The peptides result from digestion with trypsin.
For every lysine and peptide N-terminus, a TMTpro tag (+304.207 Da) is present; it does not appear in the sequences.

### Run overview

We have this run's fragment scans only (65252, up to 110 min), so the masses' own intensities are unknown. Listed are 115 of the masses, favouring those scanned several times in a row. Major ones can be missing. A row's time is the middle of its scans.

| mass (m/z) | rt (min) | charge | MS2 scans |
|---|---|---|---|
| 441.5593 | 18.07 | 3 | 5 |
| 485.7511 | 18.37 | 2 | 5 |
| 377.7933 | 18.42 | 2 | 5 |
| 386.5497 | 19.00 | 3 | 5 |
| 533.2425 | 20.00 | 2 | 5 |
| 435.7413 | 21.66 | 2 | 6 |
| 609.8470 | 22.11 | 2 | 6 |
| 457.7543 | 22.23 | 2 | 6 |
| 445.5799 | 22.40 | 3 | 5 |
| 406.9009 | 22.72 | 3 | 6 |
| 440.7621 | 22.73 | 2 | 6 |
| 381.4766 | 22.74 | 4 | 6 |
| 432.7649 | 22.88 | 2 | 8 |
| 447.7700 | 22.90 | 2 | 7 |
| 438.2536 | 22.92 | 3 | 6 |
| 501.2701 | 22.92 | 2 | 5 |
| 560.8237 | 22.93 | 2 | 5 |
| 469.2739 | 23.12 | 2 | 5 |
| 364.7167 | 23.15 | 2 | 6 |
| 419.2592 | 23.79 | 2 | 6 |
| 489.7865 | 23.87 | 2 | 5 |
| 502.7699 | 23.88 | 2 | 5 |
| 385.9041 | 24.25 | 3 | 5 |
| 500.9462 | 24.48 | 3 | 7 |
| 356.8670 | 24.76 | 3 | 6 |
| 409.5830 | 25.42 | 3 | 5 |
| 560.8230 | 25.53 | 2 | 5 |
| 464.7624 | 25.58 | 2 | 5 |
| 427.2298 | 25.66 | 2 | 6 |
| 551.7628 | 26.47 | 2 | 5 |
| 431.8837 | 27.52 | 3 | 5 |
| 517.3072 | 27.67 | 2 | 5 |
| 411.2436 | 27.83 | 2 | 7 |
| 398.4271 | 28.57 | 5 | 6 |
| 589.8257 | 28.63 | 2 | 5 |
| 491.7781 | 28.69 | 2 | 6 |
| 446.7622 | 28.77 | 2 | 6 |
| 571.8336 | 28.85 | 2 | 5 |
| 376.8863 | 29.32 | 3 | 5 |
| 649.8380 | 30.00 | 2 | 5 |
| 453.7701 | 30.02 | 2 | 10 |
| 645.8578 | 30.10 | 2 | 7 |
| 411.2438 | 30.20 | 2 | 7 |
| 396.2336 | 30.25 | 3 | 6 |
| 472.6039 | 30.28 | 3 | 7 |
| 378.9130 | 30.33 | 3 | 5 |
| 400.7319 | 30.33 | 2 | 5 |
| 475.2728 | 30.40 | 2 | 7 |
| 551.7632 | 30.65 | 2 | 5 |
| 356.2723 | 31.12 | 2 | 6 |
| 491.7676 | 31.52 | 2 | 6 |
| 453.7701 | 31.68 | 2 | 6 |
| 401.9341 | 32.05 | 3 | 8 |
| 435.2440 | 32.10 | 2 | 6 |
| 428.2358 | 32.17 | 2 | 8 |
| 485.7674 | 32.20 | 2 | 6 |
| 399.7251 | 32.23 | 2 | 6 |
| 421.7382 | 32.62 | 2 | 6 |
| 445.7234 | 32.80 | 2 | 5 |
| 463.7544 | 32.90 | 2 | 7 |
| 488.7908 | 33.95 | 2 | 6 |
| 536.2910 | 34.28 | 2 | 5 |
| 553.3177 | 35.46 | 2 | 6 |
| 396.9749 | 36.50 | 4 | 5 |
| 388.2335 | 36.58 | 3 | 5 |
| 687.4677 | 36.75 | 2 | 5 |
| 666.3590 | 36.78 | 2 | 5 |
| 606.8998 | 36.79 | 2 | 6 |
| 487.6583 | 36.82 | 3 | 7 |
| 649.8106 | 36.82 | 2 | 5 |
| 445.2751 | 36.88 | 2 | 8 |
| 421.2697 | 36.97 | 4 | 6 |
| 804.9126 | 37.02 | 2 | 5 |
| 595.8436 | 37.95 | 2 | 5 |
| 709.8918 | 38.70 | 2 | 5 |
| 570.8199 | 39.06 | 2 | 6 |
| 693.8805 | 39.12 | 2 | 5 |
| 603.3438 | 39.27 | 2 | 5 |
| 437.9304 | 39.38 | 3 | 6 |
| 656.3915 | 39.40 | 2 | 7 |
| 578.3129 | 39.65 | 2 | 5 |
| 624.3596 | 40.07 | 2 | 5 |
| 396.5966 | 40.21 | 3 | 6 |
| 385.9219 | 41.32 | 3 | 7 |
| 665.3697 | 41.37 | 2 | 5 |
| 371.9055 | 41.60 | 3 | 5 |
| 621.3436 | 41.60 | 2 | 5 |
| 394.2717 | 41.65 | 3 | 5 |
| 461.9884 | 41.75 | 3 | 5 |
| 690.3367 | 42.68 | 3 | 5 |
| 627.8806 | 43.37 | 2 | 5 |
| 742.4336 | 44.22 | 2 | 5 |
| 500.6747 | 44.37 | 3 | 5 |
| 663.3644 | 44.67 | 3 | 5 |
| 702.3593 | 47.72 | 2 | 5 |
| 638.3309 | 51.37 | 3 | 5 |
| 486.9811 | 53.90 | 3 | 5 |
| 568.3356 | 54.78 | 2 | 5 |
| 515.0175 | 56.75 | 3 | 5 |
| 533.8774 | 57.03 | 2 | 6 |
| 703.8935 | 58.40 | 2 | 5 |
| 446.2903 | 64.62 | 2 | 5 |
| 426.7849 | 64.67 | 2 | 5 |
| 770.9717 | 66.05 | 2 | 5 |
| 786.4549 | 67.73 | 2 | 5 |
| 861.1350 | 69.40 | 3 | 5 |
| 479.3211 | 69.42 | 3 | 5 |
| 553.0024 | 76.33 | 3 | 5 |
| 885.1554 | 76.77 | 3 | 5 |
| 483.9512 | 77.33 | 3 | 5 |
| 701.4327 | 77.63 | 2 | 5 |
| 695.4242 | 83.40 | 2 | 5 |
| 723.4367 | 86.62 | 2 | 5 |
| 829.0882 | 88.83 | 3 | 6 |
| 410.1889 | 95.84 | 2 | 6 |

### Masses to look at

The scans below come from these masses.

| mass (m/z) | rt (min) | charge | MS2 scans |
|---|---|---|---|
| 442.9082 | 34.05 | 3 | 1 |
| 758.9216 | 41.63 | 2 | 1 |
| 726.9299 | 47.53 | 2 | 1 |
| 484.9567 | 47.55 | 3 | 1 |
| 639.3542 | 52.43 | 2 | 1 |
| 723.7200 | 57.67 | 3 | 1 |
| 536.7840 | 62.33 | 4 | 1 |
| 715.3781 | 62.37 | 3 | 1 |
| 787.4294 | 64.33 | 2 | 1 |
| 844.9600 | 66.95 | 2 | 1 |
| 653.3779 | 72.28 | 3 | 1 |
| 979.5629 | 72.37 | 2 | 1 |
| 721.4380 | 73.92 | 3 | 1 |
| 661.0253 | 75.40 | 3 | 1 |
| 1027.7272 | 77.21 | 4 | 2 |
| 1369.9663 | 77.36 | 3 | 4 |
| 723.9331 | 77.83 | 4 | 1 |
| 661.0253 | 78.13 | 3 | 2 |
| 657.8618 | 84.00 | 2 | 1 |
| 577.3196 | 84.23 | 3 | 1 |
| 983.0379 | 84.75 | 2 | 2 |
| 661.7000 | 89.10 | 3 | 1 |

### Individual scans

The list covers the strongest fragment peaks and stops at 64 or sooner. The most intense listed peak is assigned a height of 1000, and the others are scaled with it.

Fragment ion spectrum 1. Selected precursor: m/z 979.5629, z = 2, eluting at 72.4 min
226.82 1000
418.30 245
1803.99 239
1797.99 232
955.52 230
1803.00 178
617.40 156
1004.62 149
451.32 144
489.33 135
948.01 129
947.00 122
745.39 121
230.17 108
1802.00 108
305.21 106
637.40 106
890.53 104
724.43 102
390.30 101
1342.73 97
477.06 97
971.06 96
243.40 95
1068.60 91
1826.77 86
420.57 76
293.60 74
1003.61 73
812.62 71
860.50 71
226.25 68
Annotated peaks:
| m/z | ion |
|---|---|
| 305.21 | cleaved tag |
| 390.30 | a1+ |
| 418.30 | b1+ |
| 451.32 | y1+ |
| 489.33 | b2+ |
| 617.40 | b3+ |
| 637.40 | y2+ |
| 724.43 | y3+ |
| 890.53 | b6+ |
| 955.52 | y6+ |
| 971.06 | parent-NH3++ |
| 1003.61 | b7+ |
| 1068.60 | y7+ |
Possible peptides:
1. LAQSSVLSGSSWK, probability 99%

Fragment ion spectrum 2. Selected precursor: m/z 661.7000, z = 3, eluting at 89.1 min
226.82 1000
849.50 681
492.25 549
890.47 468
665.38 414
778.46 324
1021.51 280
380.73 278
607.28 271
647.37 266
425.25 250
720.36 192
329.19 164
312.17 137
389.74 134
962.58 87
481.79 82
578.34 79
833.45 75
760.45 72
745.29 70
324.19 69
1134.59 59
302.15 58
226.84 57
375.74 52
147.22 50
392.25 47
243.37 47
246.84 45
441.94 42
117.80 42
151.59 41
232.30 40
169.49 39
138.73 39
Annotated peaks:
| m/z | ion |
|---|---|
| 302.15 | int IMG |
| 312.17 | y3-NH3+ |
| 329.19 | y3+ |
| 392.25 | b1+ |
| 492.25 | y4+ |
| 578.34 | b3+ |
| 607.28 | y5+ |
| 647.37 | b4-H2O+ |
| 665.38 | b4+ |
| 720.36 | y6+ |
| 760.45 | b5-H2O+ |
| 778.46 | b5+ |
| 833.45 | y7+ |
| 849.50 | b6+ |
| 890.47 | y8+ |
| 962.58 | b7+ |
| 1021.51 | y9+ |
| 1134.59 | y10+ |
Possible peptides:
1. SVSSLAIMGLIDYPGR, probability 99%

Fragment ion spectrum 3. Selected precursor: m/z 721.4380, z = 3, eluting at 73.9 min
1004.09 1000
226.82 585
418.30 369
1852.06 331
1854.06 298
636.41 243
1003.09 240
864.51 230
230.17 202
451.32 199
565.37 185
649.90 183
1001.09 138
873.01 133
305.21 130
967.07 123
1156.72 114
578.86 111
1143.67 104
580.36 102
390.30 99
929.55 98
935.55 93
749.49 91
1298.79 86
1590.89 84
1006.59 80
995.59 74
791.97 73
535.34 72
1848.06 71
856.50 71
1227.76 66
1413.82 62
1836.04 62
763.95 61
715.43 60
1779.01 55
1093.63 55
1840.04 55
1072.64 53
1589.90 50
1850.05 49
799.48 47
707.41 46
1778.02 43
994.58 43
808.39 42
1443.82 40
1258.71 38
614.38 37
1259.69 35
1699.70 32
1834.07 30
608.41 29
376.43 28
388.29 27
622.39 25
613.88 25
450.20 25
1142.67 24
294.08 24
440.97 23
Annotated peaks:
| m/z | ion |
|---|---|
| 305.21 | cleaved tag |
| 390.30 | a1+ |
| 418.30 | b1+ |
| 451.32 | y1+ |
| 535.34 | y4++ |
| 565.37 | b2+ |
| 578.86 | y5++ |
| 580.36 | y2+ |
| 608.41 | a3+ |
| 614.38 | y6++ |
| 636.41 | b3+ |
| 649.90 | y7++ |
| 707.41 | y8++ |
| 715.43 | parent-H2O+++ |
| 749.49 | b4+ |
| 763.95 | y9++ |
| 791.97 | b10++ |
| 799.48 | y10++ |
| 856.50 | b11++ |
| 864.51 | b5+ |
| 873.01 | y11++ |
| 935.55 | b6+ |
| 1006.59 | b7+ |
| 1093.63 | b8+ |
| 1156.72 | y5+ |
| 1227.76 | y6+ |
| 1298.79 | y7+ |
| 1413.82 | y8+ |
Possible peptides:
1. LFALDAASGKEK, probability 99%

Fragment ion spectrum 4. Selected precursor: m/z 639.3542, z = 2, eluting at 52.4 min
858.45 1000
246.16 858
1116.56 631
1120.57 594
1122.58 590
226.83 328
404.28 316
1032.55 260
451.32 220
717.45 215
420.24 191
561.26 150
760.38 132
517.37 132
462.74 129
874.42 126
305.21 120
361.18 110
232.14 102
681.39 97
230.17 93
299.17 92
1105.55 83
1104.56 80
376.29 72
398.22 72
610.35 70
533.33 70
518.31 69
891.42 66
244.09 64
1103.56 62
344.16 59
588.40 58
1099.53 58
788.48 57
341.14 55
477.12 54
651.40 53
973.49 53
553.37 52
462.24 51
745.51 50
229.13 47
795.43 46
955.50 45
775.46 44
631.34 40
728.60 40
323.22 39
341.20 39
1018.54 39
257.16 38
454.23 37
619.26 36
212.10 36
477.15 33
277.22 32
Annotated peaks:
| m/z | ion |
|---|---|
| 229.13 | y2-NH3+ |
| 246.16 | y2+ |
| 305.21 | cleaved tag |
| 344.16 | y3-NH3+ |
| 361.18 | y3+ |
| 376.29 | a1+ |
| 404.28 | b1+ |
| 517.37 | b2+ |
| 561.26 | y5+ |
| 588.40 | b3+ |
| 717.45 | b4+ |
| 788.48 | b5+ |
| 874.42 | y8+ |
| 1032.55 | b7+ |
Possible peptides:
1. VLAEAEDAR, probability 99%

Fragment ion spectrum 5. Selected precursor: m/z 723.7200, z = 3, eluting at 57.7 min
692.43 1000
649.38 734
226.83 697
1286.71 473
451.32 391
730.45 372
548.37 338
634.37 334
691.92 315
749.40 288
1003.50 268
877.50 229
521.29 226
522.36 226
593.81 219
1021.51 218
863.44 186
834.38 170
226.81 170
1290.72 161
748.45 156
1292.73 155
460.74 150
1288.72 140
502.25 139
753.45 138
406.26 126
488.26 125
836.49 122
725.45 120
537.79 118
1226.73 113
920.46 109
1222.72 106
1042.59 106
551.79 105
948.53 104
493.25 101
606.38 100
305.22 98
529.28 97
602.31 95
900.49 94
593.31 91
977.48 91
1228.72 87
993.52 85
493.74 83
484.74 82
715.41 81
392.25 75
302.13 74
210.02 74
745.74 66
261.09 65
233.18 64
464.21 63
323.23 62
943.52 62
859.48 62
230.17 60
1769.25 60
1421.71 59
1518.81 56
Annotated peaks:
| m/z | ion |
|---|---|
| 302.13 | int TAE |
| 305.22 | cleaved tag |
| 392.25 | b1+ |
| 451.32 | y1+ |
| 521.29 | b2+ |
| 593.31 | y14+++ |
| 606.38 | a3+ |
| 634.37 | b3+ |
| 649.38 | y3+ |
| 730.45 | y4-H2O+ |
| 748.45 | y4+ |
| 749.40 | b4+ |
| 859.48 | y5-H2O+ |
| 863.44 | b5+ |
| 877.50 | y5+ |
| 920.46 | b6+ |
| 948.53 | y6+ |
| 993.52 | a7+ |
| 1003.50 | b7-H2O+ |
| 1021.51 | b7+ |
| 1288.72 | y10-H2O+ |
| 1421.71 | b11+ |
Possible peptides:
1. SELDNGTVTAEVES(-h2o)K, probability 50%
2. SELDNGTVTAEVE(-h2o)SK, probability 40%

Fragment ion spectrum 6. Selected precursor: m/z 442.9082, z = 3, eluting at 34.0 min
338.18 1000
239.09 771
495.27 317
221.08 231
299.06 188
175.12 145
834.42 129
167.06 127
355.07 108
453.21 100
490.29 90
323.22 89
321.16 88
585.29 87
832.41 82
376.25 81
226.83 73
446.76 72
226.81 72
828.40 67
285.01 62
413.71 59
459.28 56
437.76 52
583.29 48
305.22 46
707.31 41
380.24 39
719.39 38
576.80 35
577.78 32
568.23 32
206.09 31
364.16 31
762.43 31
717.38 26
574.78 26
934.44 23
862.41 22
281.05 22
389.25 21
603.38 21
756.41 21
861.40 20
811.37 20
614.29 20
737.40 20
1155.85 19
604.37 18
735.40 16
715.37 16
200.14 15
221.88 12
Annotated peaks:
| m/z | ion |
|---|---|
| 175.12 | y1+ |
| 305.22 | cleaved tag |
| 321.16 | y2-NH3+ |
| 338.18 | y2+ |
| 376.25 | b1+ |
| 380.24 | b4++ |
| 437.76 | b5++ |
| 453.21 | y3+ |
| 490.29 | b2+ |
| 495.27 | b6++ |
| 568.23 | y4+ |
| 576.80 | b7++ |
| 603.38 | b3+ |
| 707.31 | y5-NH3+ |
| 934.44 | y7-NH3+ |
Possible peptides:
1. ANLRDN(deam)YR, probability 99%

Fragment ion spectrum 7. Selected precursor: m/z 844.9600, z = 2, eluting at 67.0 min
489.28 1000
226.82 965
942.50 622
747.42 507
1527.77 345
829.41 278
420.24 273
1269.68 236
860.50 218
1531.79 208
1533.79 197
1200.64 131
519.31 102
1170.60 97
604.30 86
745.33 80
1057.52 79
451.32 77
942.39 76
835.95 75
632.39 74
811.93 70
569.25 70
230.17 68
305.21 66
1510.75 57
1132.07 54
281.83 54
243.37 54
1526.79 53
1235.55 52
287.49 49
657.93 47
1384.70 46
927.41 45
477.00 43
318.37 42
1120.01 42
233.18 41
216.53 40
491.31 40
Annotated peaks:
| m/z | ion |
|---|---|
| 305.21 | cleaved tag |
| 420.24 | b1+ |
| 489.28 | y5+ |
| 491.31 | a2+ |
| 519.31 | b2+ |
| 604.30 | y6+ |
| 632.39 | b3+ |
| 747.42 | b4+ |
| 829.41 | y9+ |
| 835.95 | parent-H2O++ |
| 860.50 | b5+ |
| 942.50 | y10+ |
| 1057.52 | y11+ |
| 1170.60 | y12+ |
| 1200.64 | b9+ |
| 1269.68 | y13+ |
Possible peptides:
1. DVLDLPAGN(deam)GVSAR, probability 99%

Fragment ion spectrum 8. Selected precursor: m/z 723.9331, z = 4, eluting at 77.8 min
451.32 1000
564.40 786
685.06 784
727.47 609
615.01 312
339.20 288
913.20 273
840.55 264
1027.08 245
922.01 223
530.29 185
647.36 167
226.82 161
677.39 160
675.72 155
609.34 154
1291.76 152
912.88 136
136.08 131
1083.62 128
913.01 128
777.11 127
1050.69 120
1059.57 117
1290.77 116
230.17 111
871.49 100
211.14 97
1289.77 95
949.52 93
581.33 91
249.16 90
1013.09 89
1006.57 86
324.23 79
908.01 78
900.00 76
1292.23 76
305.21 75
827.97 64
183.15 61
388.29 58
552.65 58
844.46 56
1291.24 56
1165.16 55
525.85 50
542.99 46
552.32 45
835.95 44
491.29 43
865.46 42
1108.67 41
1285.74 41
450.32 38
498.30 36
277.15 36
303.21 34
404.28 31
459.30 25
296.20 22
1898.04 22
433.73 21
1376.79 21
Annotated peaks:
| m/z | ion |
|---|---|
| 136.08 | immonium Y |
| 183.15 | int PL-CO |
| 211.14 | int PL |
| 249.16 | int LY-CO |
| 277.15 | int LY |
| 305.21 | cleaved tag |
| 324.23 | int PLL |
| 339.20 | b3++ |
| 451.32 | y1+ |
| 525.85 | y6++ |
| 530.29 | b7++ |
| 552.32 | b9+++ |
| 552.65 | b9+++ 13C |
| 564.40 | y2+ |
| 581.33 | b10+++ |
| 615.01 | b11+++ |
| 647.36 | b12+++ |
| 677.39 | b3+ |
| 685.06 | b13+++ |
| 727.47 | y3+ |
| 777.11 | b15+++ |
| 827.97 | b9++ |
| 840.55 | y4+ |
| 871.49 | b10++ |
| 913.01 | b11-H2O++ |
| 922.01 | b11++ |
| 1027.08 | b13++ |
| 1050.69 | y6+ |
| 1059.57 | b7+ |
| 1083.62 | b14++ |
| 1108.67 | y14++ |
| 1165.16 | b15++ |
Possible peptides:
1. TRDPAVDKYSTPLLYLK, probability 99%

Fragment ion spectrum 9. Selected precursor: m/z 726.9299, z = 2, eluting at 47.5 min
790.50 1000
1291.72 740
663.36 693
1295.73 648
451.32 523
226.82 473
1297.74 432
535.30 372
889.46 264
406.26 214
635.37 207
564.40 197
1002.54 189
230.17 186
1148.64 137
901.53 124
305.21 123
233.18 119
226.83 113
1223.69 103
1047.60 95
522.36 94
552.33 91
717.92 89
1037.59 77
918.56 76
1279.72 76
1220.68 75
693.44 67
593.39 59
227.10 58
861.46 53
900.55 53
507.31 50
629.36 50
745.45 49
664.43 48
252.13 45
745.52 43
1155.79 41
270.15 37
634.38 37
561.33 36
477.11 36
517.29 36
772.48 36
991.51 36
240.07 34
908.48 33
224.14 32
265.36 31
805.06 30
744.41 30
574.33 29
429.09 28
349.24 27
Annotated peaks:
| m/z | ion |
|---|---|
| 227.10 | int PE |
| 305.21 | cleaved tag |
| 406.26 | b1+ |
| 451.32 | y1+ |
| 507.31 | a2+ |
| 517.29 | b2-H2O+ |
| 535.30 | b2+ |
| 564.40 | y2+ |
| 635.37 | a3+ |
| 663.36 | b3+ |
| 693.44 | y3+ |
| 717.92 | parent-H2O++ |
| 772.48 | y4-H2O+ |
| 790.50 | y4+ |
| 861.46 | a5+ |
| 889.46 | b5+ |
| 900.55 | y5-H2O+ |
| 901.53 | y5-NH3+ |
| 918.56 | y5+ |
| 1002.54 | b6+ |
| 1047.60 | y6+ |
Possible peptides:
1. TEQPELK, probability 99%

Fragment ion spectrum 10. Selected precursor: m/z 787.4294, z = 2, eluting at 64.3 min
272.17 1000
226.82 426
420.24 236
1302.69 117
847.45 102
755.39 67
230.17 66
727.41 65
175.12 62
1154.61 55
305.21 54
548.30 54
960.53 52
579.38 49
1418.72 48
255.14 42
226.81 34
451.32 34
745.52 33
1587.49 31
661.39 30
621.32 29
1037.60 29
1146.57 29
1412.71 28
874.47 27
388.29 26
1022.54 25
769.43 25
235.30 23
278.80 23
Annotated peaks:
| m/z | ion |
|---|---|
| 175.12 | y1+ |
| 255.14 | y2-NH3+ |
| 272.17 | y2+ |
| 305.21 | cleaved tag |
| 420.24 | b1+ |
| 548.30 | b2+ |
| 661.39 | b3+ |
| 727.41 | y7+ |
| 847.45 | b5+ |
| 960.53 | b6+ |
| 1154.61 | y11+ |
| 1302.69 | b10+ |
Possible peptides:
1. N(deam)QIADLVGADPR, probability 99%

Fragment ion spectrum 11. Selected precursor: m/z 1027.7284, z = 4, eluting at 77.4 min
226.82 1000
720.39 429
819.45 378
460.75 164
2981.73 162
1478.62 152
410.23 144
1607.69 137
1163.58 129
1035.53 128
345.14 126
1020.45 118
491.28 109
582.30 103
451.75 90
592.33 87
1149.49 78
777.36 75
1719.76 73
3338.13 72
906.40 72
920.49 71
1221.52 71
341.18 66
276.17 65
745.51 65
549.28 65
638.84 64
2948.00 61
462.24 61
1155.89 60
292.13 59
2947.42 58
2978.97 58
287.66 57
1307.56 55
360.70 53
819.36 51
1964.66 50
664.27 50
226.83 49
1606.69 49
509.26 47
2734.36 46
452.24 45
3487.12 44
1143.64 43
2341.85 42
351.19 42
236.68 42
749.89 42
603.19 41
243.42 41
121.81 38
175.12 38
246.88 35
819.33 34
Annotated peaks:
| m/z | ion |
|---|---|
| 175.12 | y1+ |
| 276.17 | y2+ |
| 345.14 | int TDQ |
| 462.24 | y3+ |
| 491.28 | b2+ |
| 549.28 | y4+ |
| 592.33 | b3+ |
| 720.39 | b4+ |
| 777.36 | y6+ |
| 819.45 | b5+ |
| 906.40 | y7+ |
| 920.49 | b6+ |
| 1020.45 | y8+ |
| 1035.53 | b7+ |
| 1149.49 | y9+ |
| 1163.58 | b8+ |
| 1307.56 | y11+ |
| 1478.62 | y13+ |
| 1606.69 | y14+ |
| 1719.76 | y15+ |
Possible peptides:
1. GETQVTDQLTGYGQWEYQIQGNSAENENNSWTR, probability 99%

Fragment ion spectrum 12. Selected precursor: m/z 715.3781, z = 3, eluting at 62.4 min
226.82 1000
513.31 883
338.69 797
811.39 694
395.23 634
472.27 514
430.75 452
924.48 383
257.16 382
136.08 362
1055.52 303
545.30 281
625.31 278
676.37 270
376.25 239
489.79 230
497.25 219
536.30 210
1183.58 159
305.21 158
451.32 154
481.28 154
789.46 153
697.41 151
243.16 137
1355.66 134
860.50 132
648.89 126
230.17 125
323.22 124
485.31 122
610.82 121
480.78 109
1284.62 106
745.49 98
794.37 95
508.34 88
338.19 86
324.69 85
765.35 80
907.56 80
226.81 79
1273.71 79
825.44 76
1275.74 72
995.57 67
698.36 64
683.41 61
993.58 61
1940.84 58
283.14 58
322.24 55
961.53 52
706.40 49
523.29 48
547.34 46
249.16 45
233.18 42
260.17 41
Annotated peaks:
| m/z | ion |
|---|---|
| 136.08 | immonium Y |
| 257.16 | b2++ |
| 305.21 | cleaved tag |
| 338.69 | b3++ |
| 376.25 | b1+ |
| 395.23 | b4++ |
| 430.75 | b5++ |
| 472.27 | b6-H2O++ |
| 481.28 | b6++ |
| 485.31 | a2+ |
| 497.25 | y4+ |
| 513.31 | b2+ |
| 536.30 | b7-H2O++ |
| 545.30 | b7++ |
| 610.82 | b8++ |
| 625.31 | y5+ |
| 676.37 | b3+ |
| 789.46 | b4+ |
| 794.37 | y6-NH3+ |
| 811.39 | y6+ |
| 860.50 | b5+ |
| 924.48 | y7+ |
| 961.53 | b6+ |
| 1055.52 | y8+ |
| 1183.58 | y9+ |
| 1284.62 | y10+ |
| 1355.66 | y11+ |
Possible peptides:
1. AHYLATQMIWQANHR, probability 99%

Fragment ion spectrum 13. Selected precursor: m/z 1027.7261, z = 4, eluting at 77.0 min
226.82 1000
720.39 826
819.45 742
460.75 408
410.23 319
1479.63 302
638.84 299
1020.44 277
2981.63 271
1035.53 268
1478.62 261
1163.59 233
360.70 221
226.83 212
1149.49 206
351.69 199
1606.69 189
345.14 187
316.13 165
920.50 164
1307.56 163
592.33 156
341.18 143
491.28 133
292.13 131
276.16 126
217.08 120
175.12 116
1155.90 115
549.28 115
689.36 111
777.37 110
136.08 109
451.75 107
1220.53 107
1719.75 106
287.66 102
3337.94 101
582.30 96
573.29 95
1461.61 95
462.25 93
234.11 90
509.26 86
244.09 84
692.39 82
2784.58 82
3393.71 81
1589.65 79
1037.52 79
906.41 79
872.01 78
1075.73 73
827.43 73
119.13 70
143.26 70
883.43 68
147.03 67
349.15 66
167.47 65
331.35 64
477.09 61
Same precursor as scan 11 and at about the same time. Recurring here: scan 11's y6+, y7+, y8+, y9+, y11+, y13+, y14+ and y15+.
Annotated peaks:
| m/z | ion |
|---|---|
| 136.08 | immonium Y |
| 175.12 | y1+ |
| 217.08 | int TD |
| 244.09 | int DQ |
| 276.16 | y2+ |
| 292.13 | int YQ |
| 316.13 | int WE |
| 345.14 | int TDQ |
| 349.15 | int YGQ |
| 462.25 | y3+ |
| 491.28 | b2+ |
| 549.28 | y4+ |
| 592.33 | b3+ |
| 692.39 | a4+ |
| 720.39 | b4+ |
| 777.37 | y6+ |
| 819.45 | b5+ |
| 906.41 | y7+ |
| 920.50 | b6+ |
| 1020.44 | y8+ |
| 1035.53 | b7+ |
| 1149.49 | y9+ |
| 1163.59 | b8+ |
| 1220.53 | y10+ |
| 1307.56 | y11+ |
| 1461.61 | y13-NH3+ |
| 1478.62 | y13+ |
| 1479.63 | y13+ 13C |
| 1589.65 | y14-NH3+ |
| 1606.69 | y14+ |
| 1719.75 | y15+ |
Possible peptides:
1. GETQVTDQLTGYGQWEYQIQGNSAENENNSWTR, probability 99%

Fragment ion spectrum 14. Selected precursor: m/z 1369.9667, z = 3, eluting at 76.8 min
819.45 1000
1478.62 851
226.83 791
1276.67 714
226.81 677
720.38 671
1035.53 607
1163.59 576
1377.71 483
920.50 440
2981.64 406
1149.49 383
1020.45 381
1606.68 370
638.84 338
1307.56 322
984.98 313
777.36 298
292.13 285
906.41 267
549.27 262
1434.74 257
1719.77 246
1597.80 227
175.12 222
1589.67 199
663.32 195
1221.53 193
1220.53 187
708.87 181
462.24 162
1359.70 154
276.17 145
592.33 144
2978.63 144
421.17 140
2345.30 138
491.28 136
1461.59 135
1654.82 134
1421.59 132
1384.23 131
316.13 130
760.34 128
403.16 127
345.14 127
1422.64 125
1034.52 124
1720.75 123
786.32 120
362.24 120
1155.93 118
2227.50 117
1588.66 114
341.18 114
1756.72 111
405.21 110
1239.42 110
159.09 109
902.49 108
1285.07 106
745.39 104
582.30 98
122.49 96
Same neutral mass as scan 13, in a different charge state and at about the same time. Recurring here: scan 13's y7+, y8+, y9+, y10+, y11+, y13+, y14+ and y15+.
Annotated peaks:
| m/z | ion |
|---|---|
| 159.09 | immonium W |
| 175.12 | y1+ |
| 276.17 | y2+ |
| 292.13 | int YQ |
| 316.13 | int WE |
| 345.14 | int TDQ |
| 362.24 | b1+ |
| 403.16 | int EYQ-H2O |
| 405.21 | int YQI |
| 421.17 | int EYQ |
| 462.24 | y3+ |
| 491.28 | b2+ |
| 549.27 | y4+ |
| 592.33 | b3+ |
| 663.32 | y5+ |
| 720.38 | b4+ |
| 760.34 | y6-NH3+ |
| 777.36 | y6+ |
| 819.45 | b5+ |
| 902.49 | b6-H2O+ |
| 906.41 | y7+ |
| 920.50 | b6+ |
| 1020.45 | y8+ |
| 1035.53 | b7+ |
| 1149.49 | y9+ |
| 1163.59 | b8+ |
| 1220.53 | y10+ |
| 1221.53 | y10+ 13C |
| 1276.67 | b9+ |
| 1307.56 | y11+ |
| 1359.70 | b10-H2O+ |
| 1377.71 | b10+ |
| 1421.59 | y12+ |
| 1434.74 | b11+ |
| 1461.59 | y13-NH3+ |
| 1478.62 | y13+ |
| 1588.66 | y14-H2O+ |
| 1589.67 | y14-NH3+ |
| 1597.80 | b12+ |
| 1606.68 | y14+ |
| 1654.82 | b13+ |
| 1719.77 | y15+ |
Possible peptides:
1. GETQVTDQLTGYGQWEYQIQGNSAENENNSWTR, probability 99%

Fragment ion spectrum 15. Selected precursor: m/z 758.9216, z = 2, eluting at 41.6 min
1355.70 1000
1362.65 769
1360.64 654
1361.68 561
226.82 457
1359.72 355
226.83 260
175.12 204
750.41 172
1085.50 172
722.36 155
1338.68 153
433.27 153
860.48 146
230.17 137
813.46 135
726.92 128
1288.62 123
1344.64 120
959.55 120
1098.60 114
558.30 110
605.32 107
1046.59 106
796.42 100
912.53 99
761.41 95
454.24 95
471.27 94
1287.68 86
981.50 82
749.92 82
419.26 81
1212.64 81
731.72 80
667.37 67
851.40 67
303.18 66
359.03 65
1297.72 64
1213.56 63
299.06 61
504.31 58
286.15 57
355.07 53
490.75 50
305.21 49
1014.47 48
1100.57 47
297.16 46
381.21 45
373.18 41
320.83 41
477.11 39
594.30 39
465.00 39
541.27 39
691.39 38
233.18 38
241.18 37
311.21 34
Annotated peaks:
| m/z | ion |
|---|---|
| 175.12 | y1+ |
| 286.15 | y2-NH3+ |
| 297.16 | int PAQ |
| 303.18 | y2+ |
| 305.21 | cleaved tag |
| 419.26 | b1+ |
| 454.24 | y4-NH3+ |
| 471.27 | y4+ |
| 541.27 | y5-NH3+ |
| 558.30 | y5+ |
| 605.32 | b3+ |
| 749.92 | parent-H2O++ |
| 750.41 | parent-NH3++ |
| 761.41 | b5+ |
| 813.46 | y8+ |
| 860.48 | b6+ |
| 912.53 | y9+ |
| 959.55 | b7+ |
| 1046.59 | b8+ |
| 1098.60 | y11+ |
Possible peptides:
1. NGEVGVVSPAQR, probability 99%
Apparently also in the isolation window: QAYEQGFSQR [z=2] - b2+ 504.31, y5+ 594.30, b3+ 667.37, y6+ 722.36, b4+ 796.42, y7+ 851.40, b6+ 981.50, y8+ 1014.47, y9+ 1085.50

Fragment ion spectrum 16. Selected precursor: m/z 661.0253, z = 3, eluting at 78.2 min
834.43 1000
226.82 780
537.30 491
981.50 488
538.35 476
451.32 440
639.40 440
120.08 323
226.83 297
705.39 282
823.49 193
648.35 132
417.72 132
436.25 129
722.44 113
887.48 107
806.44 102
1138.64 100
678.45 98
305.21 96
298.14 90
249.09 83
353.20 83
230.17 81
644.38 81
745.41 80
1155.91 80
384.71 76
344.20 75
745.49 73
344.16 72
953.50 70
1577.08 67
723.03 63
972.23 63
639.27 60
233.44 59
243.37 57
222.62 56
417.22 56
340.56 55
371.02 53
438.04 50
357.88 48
Annotated peaks:
| m/z | ion |
|---|---|
| 120.08 | immonium F |
| 249.09 | int TM(ox) |
| 298.14 | int PAE |
| 305.21 | cleaved tag |
| 384.71 | y4-H2O++ |
| 436.25 | b1+ |
| 451.32 | y1+ |
| 537.30 | b2+ |
| 538.35 | y2+ |
| 639.40 | y3+ |
| 705.39 | b4+ |
| 722.44 | y4-CH4SO+ |
| 806.44 | a5+ |
| 823.49 | y5-CH4SO+ |
| 834.43 | b5+ |
| 887.48 | y5+ |
| 981.50 | b6+ |
Possible peptides:
1. MTPAEFITM(ox)TSK, probability 99%

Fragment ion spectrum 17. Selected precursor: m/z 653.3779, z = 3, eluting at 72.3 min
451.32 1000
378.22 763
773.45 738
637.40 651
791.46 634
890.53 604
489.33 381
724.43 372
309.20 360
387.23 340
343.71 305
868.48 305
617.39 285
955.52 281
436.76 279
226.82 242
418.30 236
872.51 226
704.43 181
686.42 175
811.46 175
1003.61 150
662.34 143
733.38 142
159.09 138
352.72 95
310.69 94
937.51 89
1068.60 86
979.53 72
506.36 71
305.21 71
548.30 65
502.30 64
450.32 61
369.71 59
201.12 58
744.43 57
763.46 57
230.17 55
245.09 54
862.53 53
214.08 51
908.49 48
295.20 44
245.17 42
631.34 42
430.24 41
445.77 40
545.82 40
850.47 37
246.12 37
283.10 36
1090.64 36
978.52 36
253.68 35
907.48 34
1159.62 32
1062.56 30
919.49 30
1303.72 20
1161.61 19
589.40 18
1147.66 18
Same neutral mass as scan 1, in a different charge state and at about the same time. Recurring here: scan 1's b3+, b6+, b7+, y1+, y2+, y3+, y6+ and y7+.
Annotated peaks:
| m/z | ion |
|---|---|
| 159.09 | immonium W |
| 201.12 | int LS |
| 305.21 | cleaved tag |
| 310.69 | y2-NH3++ |
| 418.30 | b1+ |
| 451.32 | y1+ |
| 489.33 | b2+ |
| 589.40 | a3+ |
| 617.39 | b3+ |
| 637.40 | y2+ |
| 686.42 | b4-H2O+ |
| 704.43 | b4+ |
| 724.43 | y3+ |
| 763.46 | a5+ |
| 773.45 | b5-H2O+ |
| 791.46 | b5+ |
| 811.46 | y4+ |
| 850.47 | y5-H2O+ |
| 862.53 | a6+ |
| 868.48 | y5+ |
| 872.51 | b6-H2O+ |
| 890.53 | b6+ |
| 937.51 | y6-H2O+ |
| 955.52 | y6+ |
| 1003.61 | b7+ |
| 1068.60 | y7+ |
| 1090.64 | b8+ |
| 1147.66 | b9+ |
| 1303.72 | b11-H2O+ |
Possible peptides:
1. LAQSSVLSGSSWK, probability 99%

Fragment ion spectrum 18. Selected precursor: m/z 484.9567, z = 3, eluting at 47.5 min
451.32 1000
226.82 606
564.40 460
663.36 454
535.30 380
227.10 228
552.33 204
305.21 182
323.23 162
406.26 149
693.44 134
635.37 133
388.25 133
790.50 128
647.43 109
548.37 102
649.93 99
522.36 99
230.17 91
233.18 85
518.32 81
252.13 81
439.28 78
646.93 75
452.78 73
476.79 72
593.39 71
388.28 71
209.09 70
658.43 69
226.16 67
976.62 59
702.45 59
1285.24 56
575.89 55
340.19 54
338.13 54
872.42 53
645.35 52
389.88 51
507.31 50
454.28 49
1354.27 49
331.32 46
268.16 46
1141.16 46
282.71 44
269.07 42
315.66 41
Same neutral mass as scan 9, in a different charge state and at about the same time. Recurring here: scan 9's b1+, b2+, b3+, y1+, y2+, y3+ and y4+.
Annotated peaks:
| m/z | ion |
|---|---|
| 209.09 | int PE-H2O |
| 226.16 | y1++ |
| 227.10 | int PE |
| 282.71 | y2++ |
| 305.21 | cleaved tag |
| 340.19 | int PEL |
| 406.26 | b1+ |
| 451.32 | y1+ |
| 507.31 | a2+ |
| 535.30 | b2+ |
| 564.40 | y2+ |
| 635.37 | a3+ |
| 645.35 | b3-H2O+ |
| 663.36 | b3+ |
| 693.44 | y3+ |
| 790.50 | y4+ |
Possible peptides:
1. TEQPELK, probability 99%

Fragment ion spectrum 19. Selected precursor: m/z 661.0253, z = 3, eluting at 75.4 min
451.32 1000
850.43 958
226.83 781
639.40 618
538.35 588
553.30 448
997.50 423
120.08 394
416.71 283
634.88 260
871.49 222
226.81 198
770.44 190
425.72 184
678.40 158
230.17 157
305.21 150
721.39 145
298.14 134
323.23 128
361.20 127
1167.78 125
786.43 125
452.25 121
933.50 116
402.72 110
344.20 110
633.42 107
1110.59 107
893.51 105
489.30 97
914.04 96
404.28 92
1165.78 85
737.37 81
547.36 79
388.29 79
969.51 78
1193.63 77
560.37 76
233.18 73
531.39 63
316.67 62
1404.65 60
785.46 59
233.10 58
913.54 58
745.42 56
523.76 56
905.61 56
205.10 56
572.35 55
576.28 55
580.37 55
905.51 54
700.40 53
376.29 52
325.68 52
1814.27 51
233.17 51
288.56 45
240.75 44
The same precursor as scan 16, but 3 min earlier. A modification may sit on another residue here, which would move the fragments between the two sites. Recurring here: scan 16's y1+, y2+ and y3+.
Annotated peaks:
| m/z | ion |
|---|---|
| 120.08 | immonium F |
| 205.10 | int TM-CO |
| 233.10 | int TM |
| 298.14 | int PAE |
| 305.21 | cleaved tag |
| 451.32 | y1+ |
| 452.25 | b1+ |
| 489.30 | b2-CH4SO+ |
| 538.35 | y2+ |
| 553.30 | b2+ |
| 639.40 | y3+ |
| 721.39 | b4+ |
| 770.44 | y4+ |
| 786.43 | b5-CH4SO+ |
| 850.43 | b5+ |
| 871.49 | y5+ |
| 933.50 | b6-CH4SO+ |
| 997.50 | b6+ |
| 1110.59 | b7+ |
| 1193.63 | b8-H2O+ |
Possible peptides:
1. M(ox)TPAEFITMTSK, probability 99%

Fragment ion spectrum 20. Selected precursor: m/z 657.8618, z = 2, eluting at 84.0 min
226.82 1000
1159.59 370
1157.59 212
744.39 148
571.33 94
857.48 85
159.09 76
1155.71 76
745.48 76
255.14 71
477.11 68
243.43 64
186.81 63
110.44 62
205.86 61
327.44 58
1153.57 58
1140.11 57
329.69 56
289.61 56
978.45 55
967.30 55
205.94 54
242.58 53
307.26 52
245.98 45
Annotated peaks:
| m/z | ion |
|---|---|
| 159.09 | immonium W |
| 255.14 | y2-NH3+ |
| 571.33 | y4+ |
| 744.39 | b3+ |
| 857.48 | b4+ |
Possible peptides:
1. YFELWPR, probability 85%
2. another sequence or form, probability 15%

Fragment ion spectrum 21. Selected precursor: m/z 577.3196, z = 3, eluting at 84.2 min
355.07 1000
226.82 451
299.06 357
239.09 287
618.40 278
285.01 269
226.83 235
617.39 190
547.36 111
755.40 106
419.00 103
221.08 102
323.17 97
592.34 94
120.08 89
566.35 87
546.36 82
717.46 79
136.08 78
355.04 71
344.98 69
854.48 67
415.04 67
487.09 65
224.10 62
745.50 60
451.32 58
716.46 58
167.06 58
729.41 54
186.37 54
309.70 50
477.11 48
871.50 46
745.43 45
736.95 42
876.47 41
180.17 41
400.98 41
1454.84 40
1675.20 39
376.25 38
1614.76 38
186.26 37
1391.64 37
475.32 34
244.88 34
Annotated peaks:
| m/z | ion |
|---|---|
| 120.08 | immonium F |
| 136.08 | immonium Y |
| 451.32 | y1+ |
| 566.35 | y2+ |
| 592.34 | b2+ |
| 729.41 | y3+ |
| 755.40 | b3+ |
| 854.48 | b4+ |
| 876.47 | y4+ |
Possible peptides:
1. WTYVFYDK, probability 90%

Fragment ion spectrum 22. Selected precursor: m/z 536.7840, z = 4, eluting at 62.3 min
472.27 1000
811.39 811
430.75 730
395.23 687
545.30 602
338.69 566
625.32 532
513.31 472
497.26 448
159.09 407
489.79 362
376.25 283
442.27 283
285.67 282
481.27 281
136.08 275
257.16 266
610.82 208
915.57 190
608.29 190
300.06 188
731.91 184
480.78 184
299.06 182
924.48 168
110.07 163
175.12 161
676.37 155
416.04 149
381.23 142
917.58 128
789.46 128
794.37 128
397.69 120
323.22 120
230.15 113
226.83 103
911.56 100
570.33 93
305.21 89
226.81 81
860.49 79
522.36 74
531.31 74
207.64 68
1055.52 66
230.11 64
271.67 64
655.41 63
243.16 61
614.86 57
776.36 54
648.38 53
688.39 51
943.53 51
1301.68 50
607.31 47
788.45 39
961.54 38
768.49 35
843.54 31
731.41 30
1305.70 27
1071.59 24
Same neutral mass as scan 12, at another charge and at about the same time. The peaks in common include that scan's b6++, b7++, b8++, y4+, y5+, y6+, y7+ and y8+.
Annotated peaks:
| m/z | ion |
|---|---|
| 110.07 | immonium H |
| 136.08 | immonium Y |
| 159.09 | immonium W |
| 175.12 | y1+ |
| 230.11 | int TQ |
| 257.16 | b2++ |
| 305.21 | cleaved tag |
| 338.69 | b3++ |
| 376.25 | b1+ |
| 395.23 | b4++ |
| 397.69 | y6-NH3++ |
| 430.75 | b5++ |
| 472.27 | b6-H2O++ |
| 481.27 | b6++ |
| 497.26 | y4+ |
| 513.31 | b2+ |
| 545.30 | b7++ |
| 608.29 | y5-NH3+ |
| 610.82 | b8++ |
| 625.32 | y5+ |
| 648.38 | a3+ |
| 676.37 | b3+ |
| 789.46 | b4+ |
| 794.37 | y6-NH3+ |
| 811.39 | y6+ |
| 860.49 | b5+ |
| 924.48 | y7+ |
| 943.53 | b6-H2O+ |
| 961.54 | b6+ |
| 1055.52 | y8+ |
| 1071.59 | b7-H2O+ |
Possible peptides:
1. AHYLATQMIWQANHR, probability 99%

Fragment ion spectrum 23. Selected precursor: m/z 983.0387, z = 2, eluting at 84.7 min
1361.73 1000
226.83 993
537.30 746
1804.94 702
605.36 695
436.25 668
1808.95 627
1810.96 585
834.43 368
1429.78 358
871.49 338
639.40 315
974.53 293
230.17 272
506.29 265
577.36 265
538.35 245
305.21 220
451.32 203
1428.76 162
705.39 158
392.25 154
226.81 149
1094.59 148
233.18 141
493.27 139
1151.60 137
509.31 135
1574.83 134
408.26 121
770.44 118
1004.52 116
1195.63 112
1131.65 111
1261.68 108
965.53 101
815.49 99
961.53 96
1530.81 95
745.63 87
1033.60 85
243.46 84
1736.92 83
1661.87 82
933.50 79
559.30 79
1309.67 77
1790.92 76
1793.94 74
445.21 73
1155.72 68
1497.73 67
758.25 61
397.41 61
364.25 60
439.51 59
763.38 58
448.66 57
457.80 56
Compared with scan 16, this peptide measures about 15.99 Da lighter. Shared peaks include scan 16's b1+, b2+, b4+, b5+, y1+, y2+ and y3+. Moved by the same mass: scan 16's y5+ to 871.49.
Annotated peaks:
| m/z | ion |
|---|---|
| 305.21 | cleaved tag |
| 408.26 | a1+ |
| 436.25 | b1+ |
| 445.21 | int PAEF |
| 451.32 | y1+ |
| 509.31 | a2+ |
| 537.30 | b2+ |
| 538.35 | y2+ |
| 639.40 | y3+ |
| 705.39 | b4+ |
| 770.44 | y4+ |
| 834.43 | b5+ |
| 871.49 | y5+ |
| 974.53 | parent-NH3++ |
| 1094.59 | b7+ |
| 1131.65 | y7+ |
| 1195.63 | b8+ |
Possible peptides:
1. MTPAEFITMTSK, probability 99%

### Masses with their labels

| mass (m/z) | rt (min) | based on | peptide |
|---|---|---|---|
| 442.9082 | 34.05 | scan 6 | ANLRDN(deam)YR |
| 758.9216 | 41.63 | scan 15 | NGEVGVVSPAQR |
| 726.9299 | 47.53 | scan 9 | TEQPELK |
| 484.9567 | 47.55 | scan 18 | TEQPELK |
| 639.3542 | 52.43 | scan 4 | VLAEAEDAR |
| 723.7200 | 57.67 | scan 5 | SELDNGTVTAEVES(-h2o)K (site uncertain) |
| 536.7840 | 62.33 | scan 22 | AHYLATQMIWQANHR |
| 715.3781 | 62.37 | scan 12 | AHYLATQMIWQANHR |
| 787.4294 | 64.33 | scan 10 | N(deam)QIADLVGADPR |
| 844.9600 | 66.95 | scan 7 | DVLDLPAGN(deam)GVSAR |
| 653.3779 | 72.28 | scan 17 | LAQSSVLSGSSWK |
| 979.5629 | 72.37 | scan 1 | LAQSSVLSGSSWK |
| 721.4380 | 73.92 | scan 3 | LFALDAASGKEK |
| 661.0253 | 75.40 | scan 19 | M(ox)TPAEFITMTSK |
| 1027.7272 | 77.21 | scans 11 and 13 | GETQVTDQLTGYGQWEYQIQGNSAENENNSWTR |
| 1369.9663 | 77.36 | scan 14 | GETQVTDQLTGYGQWEYQIQGNSAENENNSWTR |
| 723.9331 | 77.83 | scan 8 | TRDPAVDKYSTPLLYLK |
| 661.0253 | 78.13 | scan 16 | MTPAEFITM(ox)TSK |
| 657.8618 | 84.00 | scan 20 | YFELWPR |
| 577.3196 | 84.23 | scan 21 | WTYVFYDK |
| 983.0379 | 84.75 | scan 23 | MTPAEFITMTSK |
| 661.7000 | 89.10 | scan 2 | SVSSLAIMGLIDYPGR |